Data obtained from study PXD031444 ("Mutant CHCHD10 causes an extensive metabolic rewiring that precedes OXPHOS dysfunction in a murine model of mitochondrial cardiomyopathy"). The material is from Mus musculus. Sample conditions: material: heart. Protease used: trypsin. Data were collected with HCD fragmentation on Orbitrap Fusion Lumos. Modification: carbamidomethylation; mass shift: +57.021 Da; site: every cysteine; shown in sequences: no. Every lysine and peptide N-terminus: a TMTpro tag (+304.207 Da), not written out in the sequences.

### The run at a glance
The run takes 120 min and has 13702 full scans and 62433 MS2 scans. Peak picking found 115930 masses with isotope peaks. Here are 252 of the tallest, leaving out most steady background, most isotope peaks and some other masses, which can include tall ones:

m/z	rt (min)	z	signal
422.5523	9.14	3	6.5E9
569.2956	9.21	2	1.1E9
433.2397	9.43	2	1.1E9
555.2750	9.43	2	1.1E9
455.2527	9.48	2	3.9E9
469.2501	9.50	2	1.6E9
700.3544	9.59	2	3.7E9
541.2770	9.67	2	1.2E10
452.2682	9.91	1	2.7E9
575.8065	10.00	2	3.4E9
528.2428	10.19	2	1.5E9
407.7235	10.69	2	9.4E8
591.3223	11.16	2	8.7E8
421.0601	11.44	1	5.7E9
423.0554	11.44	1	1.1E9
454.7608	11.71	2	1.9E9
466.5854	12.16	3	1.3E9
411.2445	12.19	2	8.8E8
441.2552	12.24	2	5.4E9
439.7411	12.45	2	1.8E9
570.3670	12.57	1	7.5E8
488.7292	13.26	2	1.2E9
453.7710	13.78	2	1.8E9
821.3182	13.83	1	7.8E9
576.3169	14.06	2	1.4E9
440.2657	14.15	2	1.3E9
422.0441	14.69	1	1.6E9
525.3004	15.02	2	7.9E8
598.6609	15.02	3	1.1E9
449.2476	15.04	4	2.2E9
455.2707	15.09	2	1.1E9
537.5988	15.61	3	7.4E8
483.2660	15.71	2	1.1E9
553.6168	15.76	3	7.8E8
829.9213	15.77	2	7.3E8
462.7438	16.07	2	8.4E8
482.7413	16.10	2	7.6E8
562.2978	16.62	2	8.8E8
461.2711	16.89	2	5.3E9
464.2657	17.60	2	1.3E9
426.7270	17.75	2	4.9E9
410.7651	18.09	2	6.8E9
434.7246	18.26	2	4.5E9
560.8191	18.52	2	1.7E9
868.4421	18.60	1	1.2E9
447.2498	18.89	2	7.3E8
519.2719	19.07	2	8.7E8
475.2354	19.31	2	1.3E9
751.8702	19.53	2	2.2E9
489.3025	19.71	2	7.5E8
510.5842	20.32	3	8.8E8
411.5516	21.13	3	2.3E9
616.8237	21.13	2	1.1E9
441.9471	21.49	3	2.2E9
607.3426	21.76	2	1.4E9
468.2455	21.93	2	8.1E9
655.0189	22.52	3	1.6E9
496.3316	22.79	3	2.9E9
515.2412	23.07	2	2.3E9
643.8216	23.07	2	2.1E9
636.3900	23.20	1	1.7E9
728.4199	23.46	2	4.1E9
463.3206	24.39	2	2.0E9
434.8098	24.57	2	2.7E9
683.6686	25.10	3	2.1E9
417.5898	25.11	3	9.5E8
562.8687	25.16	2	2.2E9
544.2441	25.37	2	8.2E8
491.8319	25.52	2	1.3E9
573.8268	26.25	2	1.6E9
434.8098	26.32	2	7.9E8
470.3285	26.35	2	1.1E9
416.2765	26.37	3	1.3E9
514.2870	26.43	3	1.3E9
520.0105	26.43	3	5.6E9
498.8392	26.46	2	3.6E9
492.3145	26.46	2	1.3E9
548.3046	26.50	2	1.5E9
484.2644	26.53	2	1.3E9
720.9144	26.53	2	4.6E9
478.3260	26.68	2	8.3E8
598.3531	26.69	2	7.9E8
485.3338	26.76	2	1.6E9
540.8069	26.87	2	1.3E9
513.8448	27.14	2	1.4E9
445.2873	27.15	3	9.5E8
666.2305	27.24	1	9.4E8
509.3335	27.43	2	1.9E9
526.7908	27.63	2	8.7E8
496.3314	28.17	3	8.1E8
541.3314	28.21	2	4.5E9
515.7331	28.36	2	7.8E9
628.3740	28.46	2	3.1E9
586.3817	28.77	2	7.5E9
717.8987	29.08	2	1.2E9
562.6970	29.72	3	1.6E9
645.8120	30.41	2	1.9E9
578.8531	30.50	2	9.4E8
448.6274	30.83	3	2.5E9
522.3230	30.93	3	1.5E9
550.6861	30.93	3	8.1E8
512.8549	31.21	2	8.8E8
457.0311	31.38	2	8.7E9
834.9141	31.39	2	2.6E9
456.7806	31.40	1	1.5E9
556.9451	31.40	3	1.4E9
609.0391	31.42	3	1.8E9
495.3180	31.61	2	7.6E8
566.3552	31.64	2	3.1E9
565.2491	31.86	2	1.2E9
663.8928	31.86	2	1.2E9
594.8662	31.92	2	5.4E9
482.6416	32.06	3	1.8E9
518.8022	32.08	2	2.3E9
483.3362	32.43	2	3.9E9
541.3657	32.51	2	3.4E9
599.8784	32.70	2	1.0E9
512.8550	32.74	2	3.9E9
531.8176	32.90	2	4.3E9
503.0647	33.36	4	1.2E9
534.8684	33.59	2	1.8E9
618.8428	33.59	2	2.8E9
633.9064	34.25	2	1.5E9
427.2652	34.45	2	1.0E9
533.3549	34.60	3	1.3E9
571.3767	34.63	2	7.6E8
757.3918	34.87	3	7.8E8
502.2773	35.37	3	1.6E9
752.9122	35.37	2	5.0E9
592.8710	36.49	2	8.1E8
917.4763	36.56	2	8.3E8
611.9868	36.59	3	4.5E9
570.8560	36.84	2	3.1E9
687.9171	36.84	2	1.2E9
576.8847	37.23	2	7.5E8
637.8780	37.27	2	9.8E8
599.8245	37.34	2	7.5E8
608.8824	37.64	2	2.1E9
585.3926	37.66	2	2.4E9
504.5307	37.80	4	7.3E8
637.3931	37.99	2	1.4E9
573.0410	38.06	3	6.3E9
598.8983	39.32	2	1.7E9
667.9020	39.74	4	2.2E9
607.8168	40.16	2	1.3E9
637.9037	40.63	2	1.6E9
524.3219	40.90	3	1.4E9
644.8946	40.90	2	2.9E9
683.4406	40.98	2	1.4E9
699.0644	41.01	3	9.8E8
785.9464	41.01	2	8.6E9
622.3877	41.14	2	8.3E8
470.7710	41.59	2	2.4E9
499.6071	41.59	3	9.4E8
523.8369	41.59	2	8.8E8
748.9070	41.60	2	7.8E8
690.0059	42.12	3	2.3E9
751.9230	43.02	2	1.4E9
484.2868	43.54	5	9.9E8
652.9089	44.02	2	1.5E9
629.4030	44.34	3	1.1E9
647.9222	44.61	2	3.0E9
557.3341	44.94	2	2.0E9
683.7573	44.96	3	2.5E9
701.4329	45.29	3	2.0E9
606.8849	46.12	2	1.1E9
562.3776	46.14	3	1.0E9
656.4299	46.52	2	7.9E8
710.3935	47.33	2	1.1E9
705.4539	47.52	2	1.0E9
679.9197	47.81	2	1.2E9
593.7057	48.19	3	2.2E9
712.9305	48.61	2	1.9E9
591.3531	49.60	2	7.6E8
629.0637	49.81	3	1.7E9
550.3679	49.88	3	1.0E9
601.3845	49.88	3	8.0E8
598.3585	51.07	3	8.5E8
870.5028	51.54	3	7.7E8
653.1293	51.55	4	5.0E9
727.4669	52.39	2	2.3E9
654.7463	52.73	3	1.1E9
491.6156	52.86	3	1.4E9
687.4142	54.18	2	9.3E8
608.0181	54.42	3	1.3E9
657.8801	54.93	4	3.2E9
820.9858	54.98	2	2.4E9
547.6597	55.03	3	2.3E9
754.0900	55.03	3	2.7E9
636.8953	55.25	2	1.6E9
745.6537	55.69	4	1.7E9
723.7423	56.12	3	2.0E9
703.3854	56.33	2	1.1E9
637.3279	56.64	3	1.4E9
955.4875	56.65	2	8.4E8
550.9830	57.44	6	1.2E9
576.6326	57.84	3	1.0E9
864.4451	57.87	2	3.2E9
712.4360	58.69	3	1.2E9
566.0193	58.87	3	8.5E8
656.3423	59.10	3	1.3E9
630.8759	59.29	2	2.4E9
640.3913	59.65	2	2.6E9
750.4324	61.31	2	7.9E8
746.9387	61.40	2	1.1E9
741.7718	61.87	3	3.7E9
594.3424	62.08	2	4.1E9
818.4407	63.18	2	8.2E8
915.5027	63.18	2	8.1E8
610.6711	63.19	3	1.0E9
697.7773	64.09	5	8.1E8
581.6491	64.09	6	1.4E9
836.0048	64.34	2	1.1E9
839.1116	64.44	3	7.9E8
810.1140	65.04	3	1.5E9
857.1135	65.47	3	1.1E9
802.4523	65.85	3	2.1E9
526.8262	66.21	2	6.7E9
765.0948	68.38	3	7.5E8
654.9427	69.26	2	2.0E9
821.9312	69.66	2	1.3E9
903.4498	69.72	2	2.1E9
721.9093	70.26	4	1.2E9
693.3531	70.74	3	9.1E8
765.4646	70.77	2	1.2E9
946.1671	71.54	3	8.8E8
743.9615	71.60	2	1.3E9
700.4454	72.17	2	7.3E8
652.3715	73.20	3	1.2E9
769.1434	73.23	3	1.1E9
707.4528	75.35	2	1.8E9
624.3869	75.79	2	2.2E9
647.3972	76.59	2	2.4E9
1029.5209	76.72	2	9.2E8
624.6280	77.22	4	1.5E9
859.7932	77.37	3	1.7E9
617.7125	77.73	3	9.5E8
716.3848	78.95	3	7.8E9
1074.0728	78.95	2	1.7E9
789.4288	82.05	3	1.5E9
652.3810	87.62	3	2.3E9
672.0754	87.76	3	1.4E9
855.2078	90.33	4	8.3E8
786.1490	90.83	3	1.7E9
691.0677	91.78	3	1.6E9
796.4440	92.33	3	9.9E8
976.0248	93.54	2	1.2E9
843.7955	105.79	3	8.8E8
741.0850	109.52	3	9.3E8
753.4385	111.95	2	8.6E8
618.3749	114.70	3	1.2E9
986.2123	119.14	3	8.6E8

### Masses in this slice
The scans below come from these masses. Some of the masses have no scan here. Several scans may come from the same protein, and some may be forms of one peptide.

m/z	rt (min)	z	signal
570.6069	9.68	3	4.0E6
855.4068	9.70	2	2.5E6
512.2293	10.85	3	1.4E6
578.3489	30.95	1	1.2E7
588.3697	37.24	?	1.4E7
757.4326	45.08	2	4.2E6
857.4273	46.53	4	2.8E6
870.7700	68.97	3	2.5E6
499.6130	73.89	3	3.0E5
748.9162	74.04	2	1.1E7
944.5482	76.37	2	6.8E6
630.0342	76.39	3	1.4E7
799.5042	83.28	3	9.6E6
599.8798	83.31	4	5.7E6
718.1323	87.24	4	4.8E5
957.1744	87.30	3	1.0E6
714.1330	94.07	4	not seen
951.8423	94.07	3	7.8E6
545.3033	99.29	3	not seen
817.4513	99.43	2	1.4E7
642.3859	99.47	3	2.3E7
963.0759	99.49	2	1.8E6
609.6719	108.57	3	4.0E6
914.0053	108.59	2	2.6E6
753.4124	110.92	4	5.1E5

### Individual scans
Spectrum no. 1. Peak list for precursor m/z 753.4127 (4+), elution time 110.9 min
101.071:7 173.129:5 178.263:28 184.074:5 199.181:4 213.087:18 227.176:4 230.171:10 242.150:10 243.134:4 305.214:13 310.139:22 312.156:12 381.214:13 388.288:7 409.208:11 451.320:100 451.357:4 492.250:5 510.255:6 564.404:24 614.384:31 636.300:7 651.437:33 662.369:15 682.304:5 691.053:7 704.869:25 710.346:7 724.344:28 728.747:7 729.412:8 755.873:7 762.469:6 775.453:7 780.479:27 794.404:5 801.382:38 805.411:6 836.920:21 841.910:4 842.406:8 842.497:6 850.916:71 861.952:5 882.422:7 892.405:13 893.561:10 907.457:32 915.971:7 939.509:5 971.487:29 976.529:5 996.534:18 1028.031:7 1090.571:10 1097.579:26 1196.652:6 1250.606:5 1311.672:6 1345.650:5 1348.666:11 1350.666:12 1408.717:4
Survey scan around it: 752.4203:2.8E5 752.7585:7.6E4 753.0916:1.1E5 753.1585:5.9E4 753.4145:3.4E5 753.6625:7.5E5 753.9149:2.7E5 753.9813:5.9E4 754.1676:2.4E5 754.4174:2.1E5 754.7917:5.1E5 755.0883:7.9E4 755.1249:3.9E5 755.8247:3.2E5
ID: none found

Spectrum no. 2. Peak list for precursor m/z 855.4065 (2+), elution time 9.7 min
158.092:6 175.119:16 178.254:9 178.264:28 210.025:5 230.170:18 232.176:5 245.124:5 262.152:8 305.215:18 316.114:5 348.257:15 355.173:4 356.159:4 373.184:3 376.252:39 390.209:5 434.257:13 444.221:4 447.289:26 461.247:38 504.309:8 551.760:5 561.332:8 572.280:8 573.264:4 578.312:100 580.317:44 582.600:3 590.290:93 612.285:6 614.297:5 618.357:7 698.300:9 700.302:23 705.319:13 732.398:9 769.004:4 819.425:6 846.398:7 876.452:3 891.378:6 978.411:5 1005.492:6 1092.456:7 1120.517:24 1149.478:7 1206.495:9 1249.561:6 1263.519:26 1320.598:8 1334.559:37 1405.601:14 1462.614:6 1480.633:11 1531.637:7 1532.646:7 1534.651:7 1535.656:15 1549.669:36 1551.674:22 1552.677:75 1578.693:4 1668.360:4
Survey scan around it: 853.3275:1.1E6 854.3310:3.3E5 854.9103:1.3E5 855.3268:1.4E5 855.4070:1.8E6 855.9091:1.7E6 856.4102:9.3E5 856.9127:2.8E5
ID: AAGGGGGSGEDEAQSR (99%)
What each peak is: 158.09 [y1-NH3]; 175.12 [y1]; 245.12 [y2-NH3]; 262.15 [y2]; 305.22 [tag ion]; 316.11 [internal DEA]; 348.26 [a1]; 373.18 [y3-NH3]; 376.25 [b1]; 390.21 [y3]; 444.22 [y4-NH3]; 447.29 [b2]; 461.25 [y4]; 504.31 [b3]; 561.33 [b4]; 572.28 [y5-H2O]; 573.26 [y5-NH3]; 590.29 [y5]; 618.36 [b5]; 705.32 [y6]; 732.40 [b7]; 819.43 [b8]; 846.40 [precursor-H2O++]; 876.45 [b9]; 891.38 [y8]; 978.41 [y9]; 1005.49 [b10]; 1092.46 [y11]; 1120.52 [b11]; 1149.48 [y12]; 1206.50 [y13]; 1249.56 [b12]; 1263.52 [y14]; 1320.60 [b13]; 1334.56 [y15]

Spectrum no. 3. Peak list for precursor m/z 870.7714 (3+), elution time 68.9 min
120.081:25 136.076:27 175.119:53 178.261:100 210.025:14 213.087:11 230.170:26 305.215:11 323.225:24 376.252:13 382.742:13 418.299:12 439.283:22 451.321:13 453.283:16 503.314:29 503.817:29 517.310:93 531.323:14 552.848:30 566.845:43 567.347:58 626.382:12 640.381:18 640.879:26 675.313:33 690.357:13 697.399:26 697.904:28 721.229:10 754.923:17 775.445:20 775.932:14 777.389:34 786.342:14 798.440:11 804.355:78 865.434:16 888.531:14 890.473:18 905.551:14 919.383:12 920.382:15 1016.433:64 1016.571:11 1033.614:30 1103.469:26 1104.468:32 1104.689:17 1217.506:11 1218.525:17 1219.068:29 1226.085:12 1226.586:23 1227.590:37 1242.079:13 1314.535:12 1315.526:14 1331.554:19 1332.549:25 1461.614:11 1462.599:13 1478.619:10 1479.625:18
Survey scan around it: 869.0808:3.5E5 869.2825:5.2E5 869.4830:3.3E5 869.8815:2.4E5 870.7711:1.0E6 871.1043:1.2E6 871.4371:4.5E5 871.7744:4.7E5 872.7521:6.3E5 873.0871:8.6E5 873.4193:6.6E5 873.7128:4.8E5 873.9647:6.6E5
ID: RSPFLQVFNNSPDESSYYR (99%)
What each peak is: 120.08 [imm F]; 136.08 [imm Y]; 175.12 [y1]; 213.09 [internal PD]; 305.22 [tag ion]; 453.28 [b5++]; 517.31 [b6++]; 531.32 [b2-NH3]; 566.85 [b7++]; 567.35 [b7++ M+1]; 640.38 [b8++]; 640.88 [b8++ M+1]; 675.31 [y5]; 697.40 [b9++]; 697.90 [b9++ M+1]; 775.45 [b4-NH3]; 786.34 [y6-H2O]; 804.36 [y6]; 888.53 [b5-NH3]; 905.55 [b5]; 919.38 [y7]; 1016.43 [y8]; 1033.61 [b6]; 1103.47 [y9]; 1104.47 [y9 M+1]; 1217.51 [y10]; 1314.54 [y11-NH3]; 1331.55 [y11]; 1332.55 [y11 M+1]; 1478.62 [y12]; 1479.63 [y12 M+1]

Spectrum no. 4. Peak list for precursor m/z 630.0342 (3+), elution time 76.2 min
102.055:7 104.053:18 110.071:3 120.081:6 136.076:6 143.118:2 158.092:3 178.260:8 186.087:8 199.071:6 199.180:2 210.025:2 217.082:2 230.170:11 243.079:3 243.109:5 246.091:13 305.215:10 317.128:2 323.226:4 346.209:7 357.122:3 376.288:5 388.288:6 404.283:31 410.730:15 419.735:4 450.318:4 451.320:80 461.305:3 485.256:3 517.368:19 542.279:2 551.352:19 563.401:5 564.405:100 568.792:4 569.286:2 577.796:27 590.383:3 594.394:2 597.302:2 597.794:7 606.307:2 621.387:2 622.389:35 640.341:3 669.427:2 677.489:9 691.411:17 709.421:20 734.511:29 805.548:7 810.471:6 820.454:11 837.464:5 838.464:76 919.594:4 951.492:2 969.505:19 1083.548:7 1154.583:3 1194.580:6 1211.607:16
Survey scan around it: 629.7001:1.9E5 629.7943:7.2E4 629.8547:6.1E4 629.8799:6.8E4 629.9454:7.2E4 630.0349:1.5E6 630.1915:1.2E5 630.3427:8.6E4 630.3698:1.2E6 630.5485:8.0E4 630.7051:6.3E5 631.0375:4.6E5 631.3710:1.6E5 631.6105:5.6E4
ID: VFASEMNAGIIK (99%)
What each peak is: 102.06 [imm E]; 104.05 [imm M]; 120.08 [imm F]; 158.09 [internal NA-CO]; 186.09 [internal NA]; 199.07 [internal SE-H2O]; 217.08 [internal SE]; 243.11 [internal NAG]; 246.09 [internal MN]; 305.22 [tag ion]; 317.13 [internal MNA]; 376.29 [a1]; 404.28 [b1]; 451.32 [y1]; 551.35 [b2]; 564.41 [y2]; 594.39 [a3]; 622.39 [b3]; 677.49 [y3]; 691.41 [b4-H2O]; 709.42 [b4]; 734.51 [y4]; 805.55 [y5]; 810.47 [a5]; 820.45 [b5-H2O]; 838.46 [b5]; 919.59 [y6]; 951.49 [b6-H2O]; 969.51 [b6]; 1083.55 [b7]; 1154.58 [b8]; 1194.58 [b9-NH3]; 1211.61 [b9]

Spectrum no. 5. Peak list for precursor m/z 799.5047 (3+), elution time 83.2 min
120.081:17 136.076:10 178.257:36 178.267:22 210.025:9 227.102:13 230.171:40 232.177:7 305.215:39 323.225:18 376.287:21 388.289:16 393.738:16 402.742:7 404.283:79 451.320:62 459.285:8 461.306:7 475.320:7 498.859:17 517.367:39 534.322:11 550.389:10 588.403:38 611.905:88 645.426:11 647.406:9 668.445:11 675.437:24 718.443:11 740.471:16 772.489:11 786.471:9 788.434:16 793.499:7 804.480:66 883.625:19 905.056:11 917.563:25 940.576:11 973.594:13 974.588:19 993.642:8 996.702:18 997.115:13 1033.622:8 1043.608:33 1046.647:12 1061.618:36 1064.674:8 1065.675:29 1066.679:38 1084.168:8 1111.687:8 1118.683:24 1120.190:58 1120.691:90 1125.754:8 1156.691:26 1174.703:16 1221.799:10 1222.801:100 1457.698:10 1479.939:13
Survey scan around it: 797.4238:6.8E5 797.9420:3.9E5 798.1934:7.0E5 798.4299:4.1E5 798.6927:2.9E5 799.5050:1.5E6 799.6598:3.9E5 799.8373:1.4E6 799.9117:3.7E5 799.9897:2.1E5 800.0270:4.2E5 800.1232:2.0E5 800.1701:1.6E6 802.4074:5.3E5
ID: VIASELGSLPELKK (99%)
What each peak is: 227.10 [internal PE]; 305.22 [tag ion]; 376.29 [a1]; 404.28 [b1]; 451.32 [y1]; 498.86 [y3++]; 517.37 [b2]; 588.40 [b3]; 611.91 [y5++]; 668.45 [y6++]; 675.44 [b4]; 740.47 [y8++]; 772.49 [internal PELK]; 786.47 [b5-H2O]; 793.50 [precursor-H2O+++]; 804.48 [b5]; 883.63 [y2]; 905.06 [y11++]; 917.56 [b6]; 940.58 [y12++]; 973.59 [b13++]; 974.59 [b7]; 996.70 [y3]; 997.12 [y13++]; 1033.62 [a8]; 1043.61 [b8-H2O]; 1061.62 [b8]; 1125.75 [y4]; 1156.69 [b9-H2O]; 1174.70 [b9]; 1222.80 [y5]; 1479.94 [y8]

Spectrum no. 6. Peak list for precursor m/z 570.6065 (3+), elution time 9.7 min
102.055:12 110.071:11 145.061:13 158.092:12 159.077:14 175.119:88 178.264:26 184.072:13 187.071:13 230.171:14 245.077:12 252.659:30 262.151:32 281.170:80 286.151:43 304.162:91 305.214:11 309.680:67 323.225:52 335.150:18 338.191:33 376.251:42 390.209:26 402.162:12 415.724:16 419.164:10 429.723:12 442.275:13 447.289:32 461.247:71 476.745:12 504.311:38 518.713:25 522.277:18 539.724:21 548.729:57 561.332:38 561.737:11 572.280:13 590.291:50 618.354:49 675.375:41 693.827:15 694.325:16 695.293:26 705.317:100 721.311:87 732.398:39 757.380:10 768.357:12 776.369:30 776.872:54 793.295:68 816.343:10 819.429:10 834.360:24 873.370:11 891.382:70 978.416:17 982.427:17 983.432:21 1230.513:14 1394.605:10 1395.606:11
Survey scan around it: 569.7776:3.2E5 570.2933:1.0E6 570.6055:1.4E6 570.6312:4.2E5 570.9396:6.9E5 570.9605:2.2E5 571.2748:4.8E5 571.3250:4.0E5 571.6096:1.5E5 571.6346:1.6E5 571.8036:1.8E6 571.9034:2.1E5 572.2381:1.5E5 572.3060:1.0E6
The same neutral mass as scan 2, at another charge and at about the same time. The peaks in common include that scan's y1, y2, y3, y4, y5, y6, y8 and y9.
ID: AAGGGGGSGEDEAQSR (99%)
What each peak is: 102.06 [imm E]; 145.06 [internal GS]; 158.09 [y1-NH3]; 159.08 [internal GE-CO]; 175.12 [y1]; 187.07 [internal GE]; 245.08 [internal ED]; 262.15 [y2]; 305.21 [tag ion]; 376.25 [b1]; 390.21 [y3]; 447.29 [b2]; 461.25 [y4]; 504.31 [b3]; 561.33 [b4]; 572.28 [y5-H2O]; 590.29 [y5]; 618.35 [b5]; 675.38 [b6]; 705.32 [y6]; 732.40 [b7]; 816.34 [y7-H2O]; 819.43 [b8]; 834.36 [y7]; 873.37 [y8-H2O]; 891.38 [y8]; 978.42 [y9]

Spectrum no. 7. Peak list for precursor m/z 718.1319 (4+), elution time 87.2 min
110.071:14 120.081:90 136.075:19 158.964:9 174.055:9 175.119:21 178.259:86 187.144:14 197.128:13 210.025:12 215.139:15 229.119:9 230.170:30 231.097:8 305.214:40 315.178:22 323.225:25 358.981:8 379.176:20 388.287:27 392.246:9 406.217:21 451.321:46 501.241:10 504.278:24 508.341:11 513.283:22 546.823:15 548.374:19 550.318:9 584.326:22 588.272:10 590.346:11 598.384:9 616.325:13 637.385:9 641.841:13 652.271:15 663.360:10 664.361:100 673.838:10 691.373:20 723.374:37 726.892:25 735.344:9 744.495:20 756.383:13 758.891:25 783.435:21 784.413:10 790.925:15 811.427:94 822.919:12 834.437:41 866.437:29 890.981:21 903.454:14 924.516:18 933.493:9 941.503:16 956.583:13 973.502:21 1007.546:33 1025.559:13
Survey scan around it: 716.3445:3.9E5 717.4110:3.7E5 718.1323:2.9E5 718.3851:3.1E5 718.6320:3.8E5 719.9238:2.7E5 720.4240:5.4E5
ID: STGNFLTLSQAVDKFSADGM[+15.9949]R (99%)
What each peak is: 120.08 [imm F]; 175.12 [y1]; 305.21 [tag ion]; 315.18 [y3-CH4SO]; 379.18 [y3]; 392.25 [b1]; 501.24 [y5-CH4SO]; 550.32 [b3]; 584.33 [y8-CH4SO++]; 588.27 [y6-CH4SO]; 616.33 [y8++]; 641.84 [y9-CH4SO++]; 652.27 [y6]; 664.36 [b4]; 673.84 [y9++]; 691.37 [y10-CH4SO++]; 723.37 [y10++]; 726.89 [y11-CH4SO++]; 735.34 [y7-CH4SO]; 758.89 [y11++]; 783.44 [a5]; 790.93 [y12-CH4SO++]; 811.43 [b5]; 822.92 [y12++]; 834.44 [y13-CH4SO++]; 866.44 [y13++]; 924.52 [b6]; 941.50 [y15-CH4SO++]; 973.50 [y15++]; 1007.55 [b7-H2O]; 1025.56 [b7]

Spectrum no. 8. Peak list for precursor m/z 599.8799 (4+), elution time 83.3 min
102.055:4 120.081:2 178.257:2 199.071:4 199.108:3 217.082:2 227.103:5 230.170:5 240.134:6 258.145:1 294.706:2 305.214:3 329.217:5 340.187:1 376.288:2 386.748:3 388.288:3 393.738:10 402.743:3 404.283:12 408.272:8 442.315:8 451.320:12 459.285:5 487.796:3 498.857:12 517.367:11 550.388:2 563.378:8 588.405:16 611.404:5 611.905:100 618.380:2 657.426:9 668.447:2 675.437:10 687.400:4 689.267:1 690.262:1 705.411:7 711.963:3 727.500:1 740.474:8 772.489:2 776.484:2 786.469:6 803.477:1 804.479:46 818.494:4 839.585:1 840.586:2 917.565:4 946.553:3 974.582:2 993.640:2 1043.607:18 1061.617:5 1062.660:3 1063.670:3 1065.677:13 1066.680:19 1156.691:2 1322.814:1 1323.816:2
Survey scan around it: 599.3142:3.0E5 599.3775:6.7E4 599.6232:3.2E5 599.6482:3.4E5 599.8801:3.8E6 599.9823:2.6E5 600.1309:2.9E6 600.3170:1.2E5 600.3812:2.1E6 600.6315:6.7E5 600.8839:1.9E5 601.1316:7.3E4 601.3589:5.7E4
The same neutral mass as scan 5, at another charge and at about the same time. Recurring here: that scan's b6, b7, b8, y1, y3++, y5++, y6++ and y8++.
ID: VIASELGSLPELKK (99%)
What each peak is: 102.06 [imm E]; 199.07 [internal SE-H2O]; 199.11 [internal PE-CO]; 217.08 [internal SE]; 227.10 [internal PE]; 240.13 [internal LGS-H2O]; 258.15 [internal LGS]; 305.21 [tag ion]; 340.19 [internal LPE]; 376.29 [a1]; 404.28 [b1]; 408.27 [y5+++]; 442.32 [y2++]; 451.32 [y1]; 498.86 [y3++]; 517.37 [b2]; 563.38 [y4++]; 588.41 [b3]; 611.91 [y5++]; 657.43 [b4-H2O]; 668.45 [y6++]; 675.44 [b4]; 711.96 [y7++]; 740.47 [y8++]; 772.49 [internal PELK]; 776.48 [a5]; 786.47 [b5-H2O]; 804.48 [b5]; 917.57 [b6]; 974.58 [b7]; 1043.61 [b8-H2O]; 1061.62 [b8]; 1156.69 [b9-H2O]

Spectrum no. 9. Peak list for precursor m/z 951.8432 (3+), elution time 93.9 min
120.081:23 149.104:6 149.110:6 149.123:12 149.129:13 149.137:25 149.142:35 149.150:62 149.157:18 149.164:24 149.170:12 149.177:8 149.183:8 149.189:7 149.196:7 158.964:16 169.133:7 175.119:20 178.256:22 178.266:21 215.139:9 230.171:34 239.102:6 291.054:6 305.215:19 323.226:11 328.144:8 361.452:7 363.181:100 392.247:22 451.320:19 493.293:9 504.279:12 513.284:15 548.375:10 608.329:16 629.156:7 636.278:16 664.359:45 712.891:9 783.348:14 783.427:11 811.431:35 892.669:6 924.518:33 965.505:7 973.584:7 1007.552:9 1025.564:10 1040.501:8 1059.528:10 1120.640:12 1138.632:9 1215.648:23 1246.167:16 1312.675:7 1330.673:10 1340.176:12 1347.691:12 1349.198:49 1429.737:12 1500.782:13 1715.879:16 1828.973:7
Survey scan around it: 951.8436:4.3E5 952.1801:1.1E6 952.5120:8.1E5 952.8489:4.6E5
Against scan 7, the neutral mass is about 15.99 Da lighter. Shared peaks include scan 7's b1, b4, b5, b6, b7 and y1. Shifted by that mass, divided by the ion's charge: scan 7's y3 to 363.18, y6 to 636.28, y8++ to 608.33, y15++ to 965.51.
ID: STGNFLTLSQAVDKFSADGMR (99%)
What each peak is: 120.08 [imm F]; 175.12 [y1]; 215.14 [internal LT]; 305.22 [tag ion]; 363.18 [y3]; 392.25 [b1]; 493.29 [b2]; 608.33 [y8++]; 636.28 [y6]; 664.36 [b4]; 783.35 [y7]; 783.43 [a5]; 811.43 [b5]; 924.52 [b6]; 965.51 [y15++]; 1007.55 [b7-H2O]; 1025.56 [b7]; 1120.64 [b8-H2O]; 1138.63 [b8]; 1215.65 [y8]; 1246.17 [b18++]; 1312.68 [y9-H2O]; 1330.67 [y9]; 1429.74 [y10]; 1500.78 [y11]; 1715.88 [y13]; 1828.97 [y14]

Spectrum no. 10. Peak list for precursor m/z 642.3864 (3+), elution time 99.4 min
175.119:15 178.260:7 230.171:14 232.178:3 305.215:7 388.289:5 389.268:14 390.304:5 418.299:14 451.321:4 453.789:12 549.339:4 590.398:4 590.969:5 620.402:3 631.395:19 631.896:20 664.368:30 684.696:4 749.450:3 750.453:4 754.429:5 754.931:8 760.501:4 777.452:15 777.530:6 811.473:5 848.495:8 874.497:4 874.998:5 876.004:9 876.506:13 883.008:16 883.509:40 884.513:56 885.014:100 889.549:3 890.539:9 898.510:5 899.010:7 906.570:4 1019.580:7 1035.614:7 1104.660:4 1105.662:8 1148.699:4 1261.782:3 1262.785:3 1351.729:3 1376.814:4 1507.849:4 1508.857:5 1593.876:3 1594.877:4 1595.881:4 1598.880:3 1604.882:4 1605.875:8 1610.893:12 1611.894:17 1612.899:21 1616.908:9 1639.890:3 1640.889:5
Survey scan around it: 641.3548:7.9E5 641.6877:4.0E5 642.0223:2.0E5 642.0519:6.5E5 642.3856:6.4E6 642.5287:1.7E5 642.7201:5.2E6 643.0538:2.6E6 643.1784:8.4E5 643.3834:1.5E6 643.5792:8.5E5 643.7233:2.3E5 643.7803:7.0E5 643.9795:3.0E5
ID: LMDLLEEGLKR (99%)
What each peak is: 175.12 [y1]; 305.22 [tag ion]; 389.27 [y4++]; 390.30 [a1]; 418.30 [b1]; 453.79 [y5++]; 549.34 [b2]; 590.40 [y2-NH3]; 631.40 [y8++]; 631.90 [y8++ M+1]; 664.37 [b3]; 754.43 [y10++]; 754.93 [y10++ M+1]; 760.50 [y4-NH3]; 777.45 [b4]; 777.53 [y4]; 889.55 [y5-NH3]; 890.54 [b5]; 906.57 [y5]; 1019.58 [b6]; 1035.61 [y6]; 1148.70 [y7]; 1261.78 [y8]; 1262.79 [y8 M+1]; 1376.81 [y9]; 1507.85 [y10]; 1508.86 [y10 M+1]

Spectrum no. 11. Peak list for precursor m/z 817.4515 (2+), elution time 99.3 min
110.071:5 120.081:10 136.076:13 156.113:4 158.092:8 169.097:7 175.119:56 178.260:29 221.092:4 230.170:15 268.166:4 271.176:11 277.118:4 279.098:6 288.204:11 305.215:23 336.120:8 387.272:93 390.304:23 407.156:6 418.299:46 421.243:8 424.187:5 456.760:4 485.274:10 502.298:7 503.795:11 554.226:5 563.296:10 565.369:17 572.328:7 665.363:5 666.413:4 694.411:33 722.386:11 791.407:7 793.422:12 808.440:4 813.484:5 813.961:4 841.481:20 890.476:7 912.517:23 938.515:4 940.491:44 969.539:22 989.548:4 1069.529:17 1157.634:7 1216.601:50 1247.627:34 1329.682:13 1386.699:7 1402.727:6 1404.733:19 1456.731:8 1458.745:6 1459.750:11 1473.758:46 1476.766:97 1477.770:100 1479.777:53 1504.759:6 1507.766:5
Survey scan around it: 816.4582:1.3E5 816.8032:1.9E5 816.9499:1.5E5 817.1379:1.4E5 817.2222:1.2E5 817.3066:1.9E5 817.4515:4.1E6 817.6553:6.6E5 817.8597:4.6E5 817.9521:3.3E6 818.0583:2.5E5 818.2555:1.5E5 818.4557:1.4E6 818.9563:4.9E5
ID: LFEFAGYDVLR (99%)
What each peak is: 120.08 [imm F]; 136.08 [imm Y]; 158.09 [y1-NH3]; 175.12 [y1]; 221.09 [internal GY]; 271.18 [y2-NH3]; 277.12 [internal FE]; 279.10 [internal YD]; 288.20 [y2]; 305.22 [tag ion]; 336.12 [internal GYD]; 387.27 [y3]; 390.30 [a1]; 407.16 [internal AGYD]; 418.30 [b1]; 424.19 [internal FEF]; 485.27 [y4-NH3]; 502.30 [y4]; 565.37 [b2]; 665.36 [y5]; 666.41 [a3]; 694.41 [b3]; 722.39 [y6]; 793.42 [y7]; 808.44 [precursor-H2O++]; 813.48 [a4]; 841.48 [b4]; 912.52 [b5]; 940.49 [y8]; 969.54 [b6]; 1069.53 [y9]; 1216.60 [y10]; 1247.63 [b8]

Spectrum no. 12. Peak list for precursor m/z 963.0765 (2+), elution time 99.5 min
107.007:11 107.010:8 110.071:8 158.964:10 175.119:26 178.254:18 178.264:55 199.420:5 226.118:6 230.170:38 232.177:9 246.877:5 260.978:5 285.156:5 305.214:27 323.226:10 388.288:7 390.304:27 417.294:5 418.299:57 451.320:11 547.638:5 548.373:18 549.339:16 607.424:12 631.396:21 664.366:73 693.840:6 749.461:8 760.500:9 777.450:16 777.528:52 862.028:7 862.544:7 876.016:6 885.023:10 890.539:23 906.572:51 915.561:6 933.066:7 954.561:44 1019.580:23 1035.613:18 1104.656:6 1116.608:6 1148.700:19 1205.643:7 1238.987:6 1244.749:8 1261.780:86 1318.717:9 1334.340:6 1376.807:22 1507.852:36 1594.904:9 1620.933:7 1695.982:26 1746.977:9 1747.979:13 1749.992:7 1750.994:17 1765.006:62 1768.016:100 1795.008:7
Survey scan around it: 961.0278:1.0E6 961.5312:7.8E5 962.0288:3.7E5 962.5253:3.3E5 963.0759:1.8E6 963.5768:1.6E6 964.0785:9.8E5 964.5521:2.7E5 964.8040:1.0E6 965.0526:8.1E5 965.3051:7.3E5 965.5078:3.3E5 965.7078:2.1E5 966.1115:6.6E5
The same neutral mass as scan 10, in a different charge state and at about the same time. Shared peaks include scan 10's y4, y5, y6, y7, y8, y8++, y9 and y10.
ID: LMDLLEEGLKR (99%)
What each peak is: 175.12 [y1]; 305.21 [tag ion]; 390.30 [a1]; 418.30 [b1]; 549.34 [b2]; 607.42 [y2]; 631.40 [y8++]; 664.37 [b3]; 749.46 [a4]; 760.50 [y4-NH3]; 777.45 [b4]; 777.53 [y4]; 862.54 [a5]; 876.02 [b10++]; 890.54 [b5]; 906.57 [y5]; 954.56 [precursor-NH3++]; 1019.58 [b6]; 1035.61 [y6]; 1148.70 [y7]; 1205.64 [b8]; 1244.75 [y8-NH3]; 1261.78 [y8]; 1318.72 [b9]; 1376.81 [y9]; 1507.85 [y10]

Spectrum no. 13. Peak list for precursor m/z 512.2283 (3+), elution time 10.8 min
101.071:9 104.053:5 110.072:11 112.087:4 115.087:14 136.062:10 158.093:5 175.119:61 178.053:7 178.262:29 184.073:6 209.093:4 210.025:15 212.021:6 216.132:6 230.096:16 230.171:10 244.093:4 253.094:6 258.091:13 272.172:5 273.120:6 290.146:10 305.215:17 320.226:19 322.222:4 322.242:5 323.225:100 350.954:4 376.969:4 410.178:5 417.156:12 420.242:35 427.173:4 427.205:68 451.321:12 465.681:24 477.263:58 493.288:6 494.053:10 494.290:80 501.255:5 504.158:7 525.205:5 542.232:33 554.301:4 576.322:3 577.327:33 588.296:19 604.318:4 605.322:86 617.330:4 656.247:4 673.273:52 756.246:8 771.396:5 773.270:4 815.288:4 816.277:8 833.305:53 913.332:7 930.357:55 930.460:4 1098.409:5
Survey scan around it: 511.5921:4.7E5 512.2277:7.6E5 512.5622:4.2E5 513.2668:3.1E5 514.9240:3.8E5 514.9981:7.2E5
ID: DGQPCMDHDR (99%)
What each peak is: 101.07 [imm Q]; 104.05 [imm M]; 110.07 [imm H]; 112.09 [imm R-NH3]; 158.09 [y1-NH3]; 175.12 [y1]; 230.10 [internal PC-CO]; 253.09 [internal DH]; 258.09 [internal PC]; 273.12 [y2-NH3]; 290.15 [y2]; 305.22 [tag ion]; 410.18 [y3-NH3]; 417.16 [y6++]; 420.24 [b1]; 427.21 [y3]; 465.68 [y7++]; 477.26 [b2]; 504.16 [internal PCMD]; 525.21 [y4-NH3]; 542.23 [y4]; 577.33 [a3]; 588.30 [b3-NH3]; 605.32 [b3]; 656.25 [y5-NH3]; 673.27 [y5]; 756.25 [internal PCMDHD]; 815.29 [y6-H2O]; 816.28 [y6-NH3]; 833.31 [y6]; 913.33 [y7-NH3]; 930.36 [y7]; 1098.41 [y9-NH3]

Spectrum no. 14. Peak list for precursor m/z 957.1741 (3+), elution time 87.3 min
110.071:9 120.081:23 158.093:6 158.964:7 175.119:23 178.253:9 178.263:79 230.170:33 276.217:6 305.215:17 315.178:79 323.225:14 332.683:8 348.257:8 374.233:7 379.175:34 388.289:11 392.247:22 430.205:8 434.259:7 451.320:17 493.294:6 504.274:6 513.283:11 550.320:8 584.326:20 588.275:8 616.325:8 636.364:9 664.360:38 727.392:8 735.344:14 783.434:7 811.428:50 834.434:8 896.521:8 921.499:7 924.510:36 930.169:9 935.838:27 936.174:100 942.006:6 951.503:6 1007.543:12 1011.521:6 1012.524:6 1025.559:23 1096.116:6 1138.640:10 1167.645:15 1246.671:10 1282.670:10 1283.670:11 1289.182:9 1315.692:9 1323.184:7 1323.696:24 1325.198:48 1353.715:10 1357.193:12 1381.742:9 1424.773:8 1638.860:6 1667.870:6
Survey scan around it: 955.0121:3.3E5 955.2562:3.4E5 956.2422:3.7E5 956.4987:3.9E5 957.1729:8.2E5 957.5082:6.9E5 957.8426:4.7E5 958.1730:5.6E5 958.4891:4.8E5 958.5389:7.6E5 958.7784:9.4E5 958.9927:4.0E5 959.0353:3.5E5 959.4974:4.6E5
The same neutral mass as scan 7, in a different charge state and at about the same time. Shared peaks include that scan's b3, b4, b5, b6, b7, y1, y3 and y8++.
ID: STGNFLTLSQAVDKFSADGM[+15.9949]R (99%)
What each peak is: 120.08 [imm F]; 158.09 [y1-NH3]; 175.12 [y1]; 305.22 [tag ion]; 315.18 [y3-CH4SO]; 379.18 [y3]; 392.25 [b1]; 430.21 [y4-CH4SO]; 493.29 [b2]; 550.32 [b3]; 584.33 [y8-CH4SO++]; 588.28 [y6-CH4SO]; 616.33 [y8++]; 636.36 [a4]; 664.36 [b4]; 735.34 [y7-CH4SO]; 783.43 [a5]; 811.43 [b5]; 896.52 [a6]; 924.51 [b6]; 935.84 [precursor-CH4SO+++]; 951.50 [precursor-NH3+++]; 1007.54 [b7-H2O]; 1025.56 [b7]; 1138.64 [b8]; 1167.65 [y8-CH4SO]; 1282.67 [y9-CH4SO]; 1283.67 [y9-CH4SO M+1]; 1381.74 [y10-CH4SO]; 1424.77 [b11]; 1638.86 [b13]; 1667.87 [y13-CH4SO]

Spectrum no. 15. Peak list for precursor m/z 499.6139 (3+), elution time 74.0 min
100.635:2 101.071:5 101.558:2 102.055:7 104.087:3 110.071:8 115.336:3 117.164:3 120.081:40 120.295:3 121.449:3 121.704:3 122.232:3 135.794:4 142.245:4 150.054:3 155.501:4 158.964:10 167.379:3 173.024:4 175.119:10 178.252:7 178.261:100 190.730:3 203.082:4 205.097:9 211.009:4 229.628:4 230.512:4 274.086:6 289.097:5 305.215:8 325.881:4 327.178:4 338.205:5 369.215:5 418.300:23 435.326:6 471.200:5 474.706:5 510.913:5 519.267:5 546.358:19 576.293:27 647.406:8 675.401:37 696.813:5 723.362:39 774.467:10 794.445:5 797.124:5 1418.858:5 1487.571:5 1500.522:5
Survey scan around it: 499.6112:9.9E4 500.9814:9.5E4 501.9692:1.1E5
ID: LQEVFGCAIR (99%)
What each peak is: 101.07 [imm Q]; 102.06 [imm E]; 120.08 [imm F]; 175.12 [y1]; 205.10 [internal FG]; 289.10 [internal GCA]; 305.22 [tag ion]; 418.30 [b1]; 519.27 [y4]; 546.36 [b2]; 576.29 [y5]; 647.41 [a3]; 675.40 [b3]; 723.36 [y6]; 774.47 [b4]

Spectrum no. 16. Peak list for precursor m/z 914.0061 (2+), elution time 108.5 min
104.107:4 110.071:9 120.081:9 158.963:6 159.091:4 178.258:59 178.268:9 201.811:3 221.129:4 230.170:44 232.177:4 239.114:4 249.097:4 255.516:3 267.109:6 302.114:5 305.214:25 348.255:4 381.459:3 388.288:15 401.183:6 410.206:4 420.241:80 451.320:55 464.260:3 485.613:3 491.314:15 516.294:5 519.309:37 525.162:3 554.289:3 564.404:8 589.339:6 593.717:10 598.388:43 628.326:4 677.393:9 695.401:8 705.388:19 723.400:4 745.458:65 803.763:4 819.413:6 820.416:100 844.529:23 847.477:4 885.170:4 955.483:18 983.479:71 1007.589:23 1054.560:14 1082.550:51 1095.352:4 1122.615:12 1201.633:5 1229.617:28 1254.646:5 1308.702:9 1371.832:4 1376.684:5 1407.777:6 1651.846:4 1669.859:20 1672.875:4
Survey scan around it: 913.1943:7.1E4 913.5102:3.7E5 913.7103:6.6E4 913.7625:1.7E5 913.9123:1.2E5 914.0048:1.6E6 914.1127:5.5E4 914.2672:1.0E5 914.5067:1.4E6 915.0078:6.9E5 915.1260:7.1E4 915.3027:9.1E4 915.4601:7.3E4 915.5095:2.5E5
ID: DVWDYVFFK (99%)
What each peak is: 120.08 [imm F]; 159.09 [imm W]; 302.11 [internal WD]; 305.21 [tag ion]; 401.18 [internal VWD]; 410.21 [internal YVF]; 420.24 [b1]; 451.32 [y1]; 491.31 [a2]; 519.31 [b2]; 598.39 [y2]; 677.39 [a3]; 705.39 [b3]; 745.46 [y3]; 820.42 [b4]; 844.53 [y4]; 955.48 [a5]; 983.48 [b5]; 1007.59 [y5]; 1054.56 [a6]; 1082.55 [b6]; 1122.62 [y6]; 1229.62 [b7]; 1308.70 [y7]; 1376.68 [b8]

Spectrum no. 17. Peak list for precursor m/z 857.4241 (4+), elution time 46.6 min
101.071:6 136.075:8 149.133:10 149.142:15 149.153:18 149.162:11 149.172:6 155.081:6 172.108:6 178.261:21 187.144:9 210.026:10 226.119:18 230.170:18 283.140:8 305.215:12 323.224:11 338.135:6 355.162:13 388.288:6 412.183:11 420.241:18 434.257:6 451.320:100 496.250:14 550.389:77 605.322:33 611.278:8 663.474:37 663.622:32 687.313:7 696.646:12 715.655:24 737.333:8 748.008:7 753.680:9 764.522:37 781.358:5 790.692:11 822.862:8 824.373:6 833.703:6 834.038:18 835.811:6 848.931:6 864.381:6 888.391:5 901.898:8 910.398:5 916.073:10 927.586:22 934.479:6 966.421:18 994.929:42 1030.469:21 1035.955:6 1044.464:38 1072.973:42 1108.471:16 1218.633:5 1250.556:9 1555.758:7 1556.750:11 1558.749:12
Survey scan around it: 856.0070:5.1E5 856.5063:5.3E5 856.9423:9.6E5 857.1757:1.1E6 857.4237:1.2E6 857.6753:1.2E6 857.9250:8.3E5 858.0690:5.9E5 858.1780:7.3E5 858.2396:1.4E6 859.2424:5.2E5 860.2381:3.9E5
ID: DGQPCMDHDRQTGEGVGPQEYTLVK at M+1 (80%); else DGQPCMDHDRQTGEGVGPQ[+0.9840]EYTLVK (10%)
What each peak is (first sequence): 101.07 [imm Q]; 136.08 [imm Y]; 155.08 [internal GP]; 226.12 [internal QP]; 283.14 [internal GQP]; 305.22 [tag ion]; 355.16 [internal PQE]; 412.18 [internal GPQE]; 420.24 [b1]; 451.32 [y1]; 550.39 [y2]; 605.32 [b3]; 663.47 [y3]; 663.62 [b15+++]; 696.65 [b16+++]; 715.66 [b17+++]; 748.01 [b18+++]; 764.52 [y4]; 790.69 [b19+++]; 822.86 [b11++]; 833.70 [b20+++]; 834.04 [b20+++ M+1]; 864.38 [b12-H2O++]; 901.90 [b13++]; 927.59 [y5]; 966.42 [b14++]; 994.93 [b15++]; 1035.96 [b16-NH3++]; 1044.46 [b16++]; 1072.97 [b17++]; 1108.47 [b7]

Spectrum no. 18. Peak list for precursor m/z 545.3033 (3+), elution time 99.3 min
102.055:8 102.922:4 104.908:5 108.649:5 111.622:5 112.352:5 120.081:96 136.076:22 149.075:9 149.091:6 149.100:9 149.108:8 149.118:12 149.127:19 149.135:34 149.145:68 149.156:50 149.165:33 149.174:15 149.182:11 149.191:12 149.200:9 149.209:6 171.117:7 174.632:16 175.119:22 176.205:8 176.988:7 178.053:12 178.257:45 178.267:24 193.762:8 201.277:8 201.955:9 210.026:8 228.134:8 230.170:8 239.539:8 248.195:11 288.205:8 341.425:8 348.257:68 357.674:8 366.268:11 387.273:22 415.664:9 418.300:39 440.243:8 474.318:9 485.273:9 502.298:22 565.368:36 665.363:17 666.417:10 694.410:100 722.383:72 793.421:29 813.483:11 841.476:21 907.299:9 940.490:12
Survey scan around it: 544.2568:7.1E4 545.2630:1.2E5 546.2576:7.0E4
Same neutral mass as scan 11, at another charge and at about the same time. The peaks in common include scan 11's y1, y2, y3, y4, y5, y6, y7 and y8.
ID: LFEFAGYDVLR (99%)
What each peak is: 102.06 [imm E]; 120.08 [imm F]; 136.08 [imm Y]; 175.12 [y1]; 288.21 [y2]; 387.27 [y3]; 418.30 [b1]; 485.27 [y4-NH3]; 502.30 [y4]; 565.37 [b2]; 665.36 [y5]; 666.42 [a3]; 694.41 [b3]; 722.38 [y6]; 793.42 [y7]; 813.48 [a4]; 841.48 [b4]; 940.49 [y8]

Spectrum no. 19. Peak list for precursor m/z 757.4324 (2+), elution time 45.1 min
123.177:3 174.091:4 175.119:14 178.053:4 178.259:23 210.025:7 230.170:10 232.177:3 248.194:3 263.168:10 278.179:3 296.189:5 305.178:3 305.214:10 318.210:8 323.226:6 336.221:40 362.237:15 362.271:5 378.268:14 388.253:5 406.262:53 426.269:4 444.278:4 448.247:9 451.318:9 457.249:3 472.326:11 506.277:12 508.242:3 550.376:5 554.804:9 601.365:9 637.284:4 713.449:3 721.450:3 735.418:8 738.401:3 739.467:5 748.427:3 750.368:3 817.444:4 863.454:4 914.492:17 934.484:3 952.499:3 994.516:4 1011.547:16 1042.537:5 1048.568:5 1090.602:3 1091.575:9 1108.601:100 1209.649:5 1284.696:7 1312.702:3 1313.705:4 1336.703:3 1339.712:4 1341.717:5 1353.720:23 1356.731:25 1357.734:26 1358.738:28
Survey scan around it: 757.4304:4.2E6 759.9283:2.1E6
ID: TPPPSEELLAR (99%)
What each peak is: 175.12 [y1]; 305.21 [tag ion]; 378.27 [a1]; 406.26 [b1]; 472.33 [y4]; 506.28 [y9++]; 508.24 [internal PPPSE]; 554.80 [y10++]; 601.37 [y5]; 637.28 [internal PPPSEE]; 748.43 [precursor-H2O++]; 817.44 [y7]; 914.49 [y8]; 994.52 [y9-NH3]; 1011.55 [y9]; 1042.54 [b7]; 1091.58 [y10-NH3]; 1108.60 [y10]

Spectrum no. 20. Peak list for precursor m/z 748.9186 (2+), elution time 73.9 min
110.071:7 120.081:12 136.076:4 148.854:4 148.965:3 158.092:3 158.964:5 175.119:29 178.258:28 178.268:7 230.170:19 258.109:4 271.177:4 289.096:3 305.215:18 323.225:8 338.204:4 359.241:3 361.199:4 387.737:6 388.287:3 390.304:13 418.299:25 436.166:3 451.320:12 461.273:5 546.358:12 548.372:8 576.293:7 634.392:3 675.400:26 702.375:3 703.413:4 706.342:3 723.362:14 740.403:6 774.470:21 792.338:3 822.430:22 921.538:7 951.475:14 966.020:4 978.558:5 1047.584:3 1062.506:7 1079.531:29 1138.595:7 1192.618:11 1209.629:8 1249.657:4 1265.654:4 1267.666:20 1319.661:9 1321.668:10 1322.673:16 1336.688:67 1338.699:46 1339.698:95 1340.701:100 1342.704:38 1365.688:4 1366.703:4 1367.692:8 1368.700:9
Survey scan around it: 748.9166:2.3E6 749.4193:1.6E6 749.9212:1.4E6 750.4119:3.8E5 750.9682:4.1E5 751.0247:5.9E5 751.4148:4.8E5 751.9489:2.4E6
The same neutral mass as scan 15, at another charge and at about the same time. The peaks in common include scan 15's b1, b2, b3, b4, y1, y5 and y6.
ID: LQEVFGCAIR (99%)
What each peak is: 120.08 [imm F]; 158.09 [y1-NH3]; 175.12 [y1]; 271.18 [y2-NH3]; 289.10 [internal GCA]; 305.22 [tag ion]; 359.24 [y3]; 390.30 [a1]; 418.30 [b1]; 436.17 [internal FGCA]; 546.36 [b2]; 576.29 [y5]; 675.40 [b3]; 706.34 [y6-NH3]; 723.36 [y6]; 740.40 [precursor-NH3++]; 774.47 [b4]; 822.43 [y7]; 921.54 [b5]; 951.48 [y8]; 978.56 [b6]; 1062.51 [y9-NH3]; 1079.53 [y9]; 1138.60 [b7]; 1209.63 [b8]

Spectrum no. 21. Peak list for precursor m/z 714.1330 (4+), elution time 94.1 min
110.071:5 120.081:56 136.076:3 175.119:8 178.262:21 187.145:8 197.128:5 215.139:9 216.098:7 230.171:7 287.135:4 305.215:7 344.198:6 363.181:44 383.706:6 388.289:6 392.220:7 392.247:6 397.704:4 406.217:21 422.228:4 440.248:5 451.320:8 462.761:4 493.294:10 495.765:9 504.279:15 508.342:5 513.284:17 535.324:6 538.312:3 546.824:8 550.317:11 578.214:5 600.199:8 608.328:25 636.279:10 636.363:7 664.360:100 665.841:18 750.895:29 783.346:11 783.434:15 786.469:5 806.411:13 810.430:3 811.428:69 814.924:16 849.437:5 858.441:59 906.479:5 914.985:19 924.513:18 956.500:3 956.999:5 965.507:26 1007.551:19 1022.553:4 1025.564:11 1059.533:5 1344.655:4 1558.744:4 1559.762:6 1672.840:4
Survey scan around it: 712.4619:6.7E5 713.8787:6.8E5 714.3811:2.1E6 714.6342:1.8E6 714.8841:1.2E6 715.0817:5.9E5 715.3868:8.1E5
The same neutral mass as scan 9, in a different charge state and at about the same time. Recurring here: that scan's b6, b7, y1, y3, y6, y7, y8++ and y15++.
ID: STGNFLTLSQAVDKFSADGMR (99%)
What each peak is: 120.08 [imm F]; 175.12 [y1]; 187.15 [internal LT-CO]; 197.13 [internal LT-H2O]; 215.14 [internal LT]; 216.10 [internal SQ]; 287.14 [internal SQA]; 305.22 [tag ion]; 363.18 [y3]; 392.25 [b1]; 493.29 [b2]; 550.32 [b3]; 608.33 [y8++]; 636.28 [y6]; 636.36 [a4]; 664.36 [b4]; 665.84 [y9++]; 750.90 [y11++]; 783.35 [y7]; 783.43 [a5]; 806.41 [y12-NH3++]; 811.43 [b5]; 814.92 [y12++]; 849.44 [y13-H2O++]; 858.44 [y13++]; 914.99 [y14++]; 924.51 [b6]; 956.50 [y15-H2O++]; 957.00 [y15-NH3++]; 965.51 [y15++]; 1007.55 [b7-H2O]; 1025.56 [b7]

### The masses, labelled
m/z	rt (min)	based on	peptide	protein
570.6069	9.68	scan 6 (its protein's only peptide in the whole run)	AAGGGGGSGEDEAQSR	Golph3 (rests on one peptide)
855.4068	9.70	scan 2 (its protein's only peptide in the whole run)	AAGGGGGSGEDEAQSR	Golph3 (rests on one peptide)
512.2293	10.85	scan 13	DGQPCMDHDR	Lars1
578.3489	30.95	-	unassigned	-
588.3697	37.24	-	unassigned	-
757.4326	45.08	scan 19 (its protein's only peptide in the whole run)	TPPPSEELLAR	Mtrf1l (rests on one peptide)
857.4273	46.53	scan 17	DGQPCMDHDRQTGEGVGPQEYTLVK at M+1 (uncertain)	Lars1
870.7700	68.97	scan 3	RSPFLQVFNNSPDESSYYR	Sec23a (or a close relative)
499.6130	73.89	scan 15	LQEVFGCAIR	Rars1
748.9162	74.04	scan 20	LQEVFGCAIR	Rars1
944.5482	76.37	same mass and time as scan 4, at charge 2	VFASEMNAGIIK	Lars1
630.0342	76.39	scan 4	VFASEMNAGIIK	Lars1
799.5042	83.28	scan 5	VIASELGSLPELKK	Lars1
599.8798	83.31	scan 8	VIASELGSLPELKK	Lars1
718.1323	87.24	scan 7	STGNFLTLSQAVDKFSADGM[+15.9949]R	Lars1
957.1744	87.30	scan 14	STGNFLTLSQAVDKFSADGM[+15.9949]R	Lars1
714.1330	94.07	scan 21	STGNFLTLSQAVDKFSADGMR	Lars1
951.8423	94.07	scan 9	STGNFLTLSQAVDKFSADGMR	Lars1
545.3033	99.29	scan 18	LFEFAGYDVLR	Rars1
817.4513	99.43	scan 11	LFEFAGYDVLR	Rars1
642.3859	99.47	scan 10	LMDLLEEGLKR	Rars1
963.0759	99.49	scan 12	LMDLLEEGLKR	Rars1
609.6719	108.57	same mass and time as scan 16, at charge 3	DVWDYVFFK	Lars1
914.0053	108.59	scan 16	DVWDYVFFK	Lars1
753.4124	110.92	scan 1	unassigned	-

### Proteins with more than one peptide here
- Scans 4, 5, 7, 8, 9, 13, 14, 16, 17 and 21: 6 peptides of Leucine--tRNA ligase, cytoplasmic (Lars1, Q8BMJ2). These scans cover residues 246-270, 635-643, 722-742, 798-809 and 973-986 of its 1178 residues.
- Scans 10, 11, 12, 15, 18 and 20: 3 peptides of Arginine--tRNA ligase, cytoplasmic (Rars1, Q9D0I9). These scans cover residues 80-89, 224-234 and 462-472 of its 660 residues.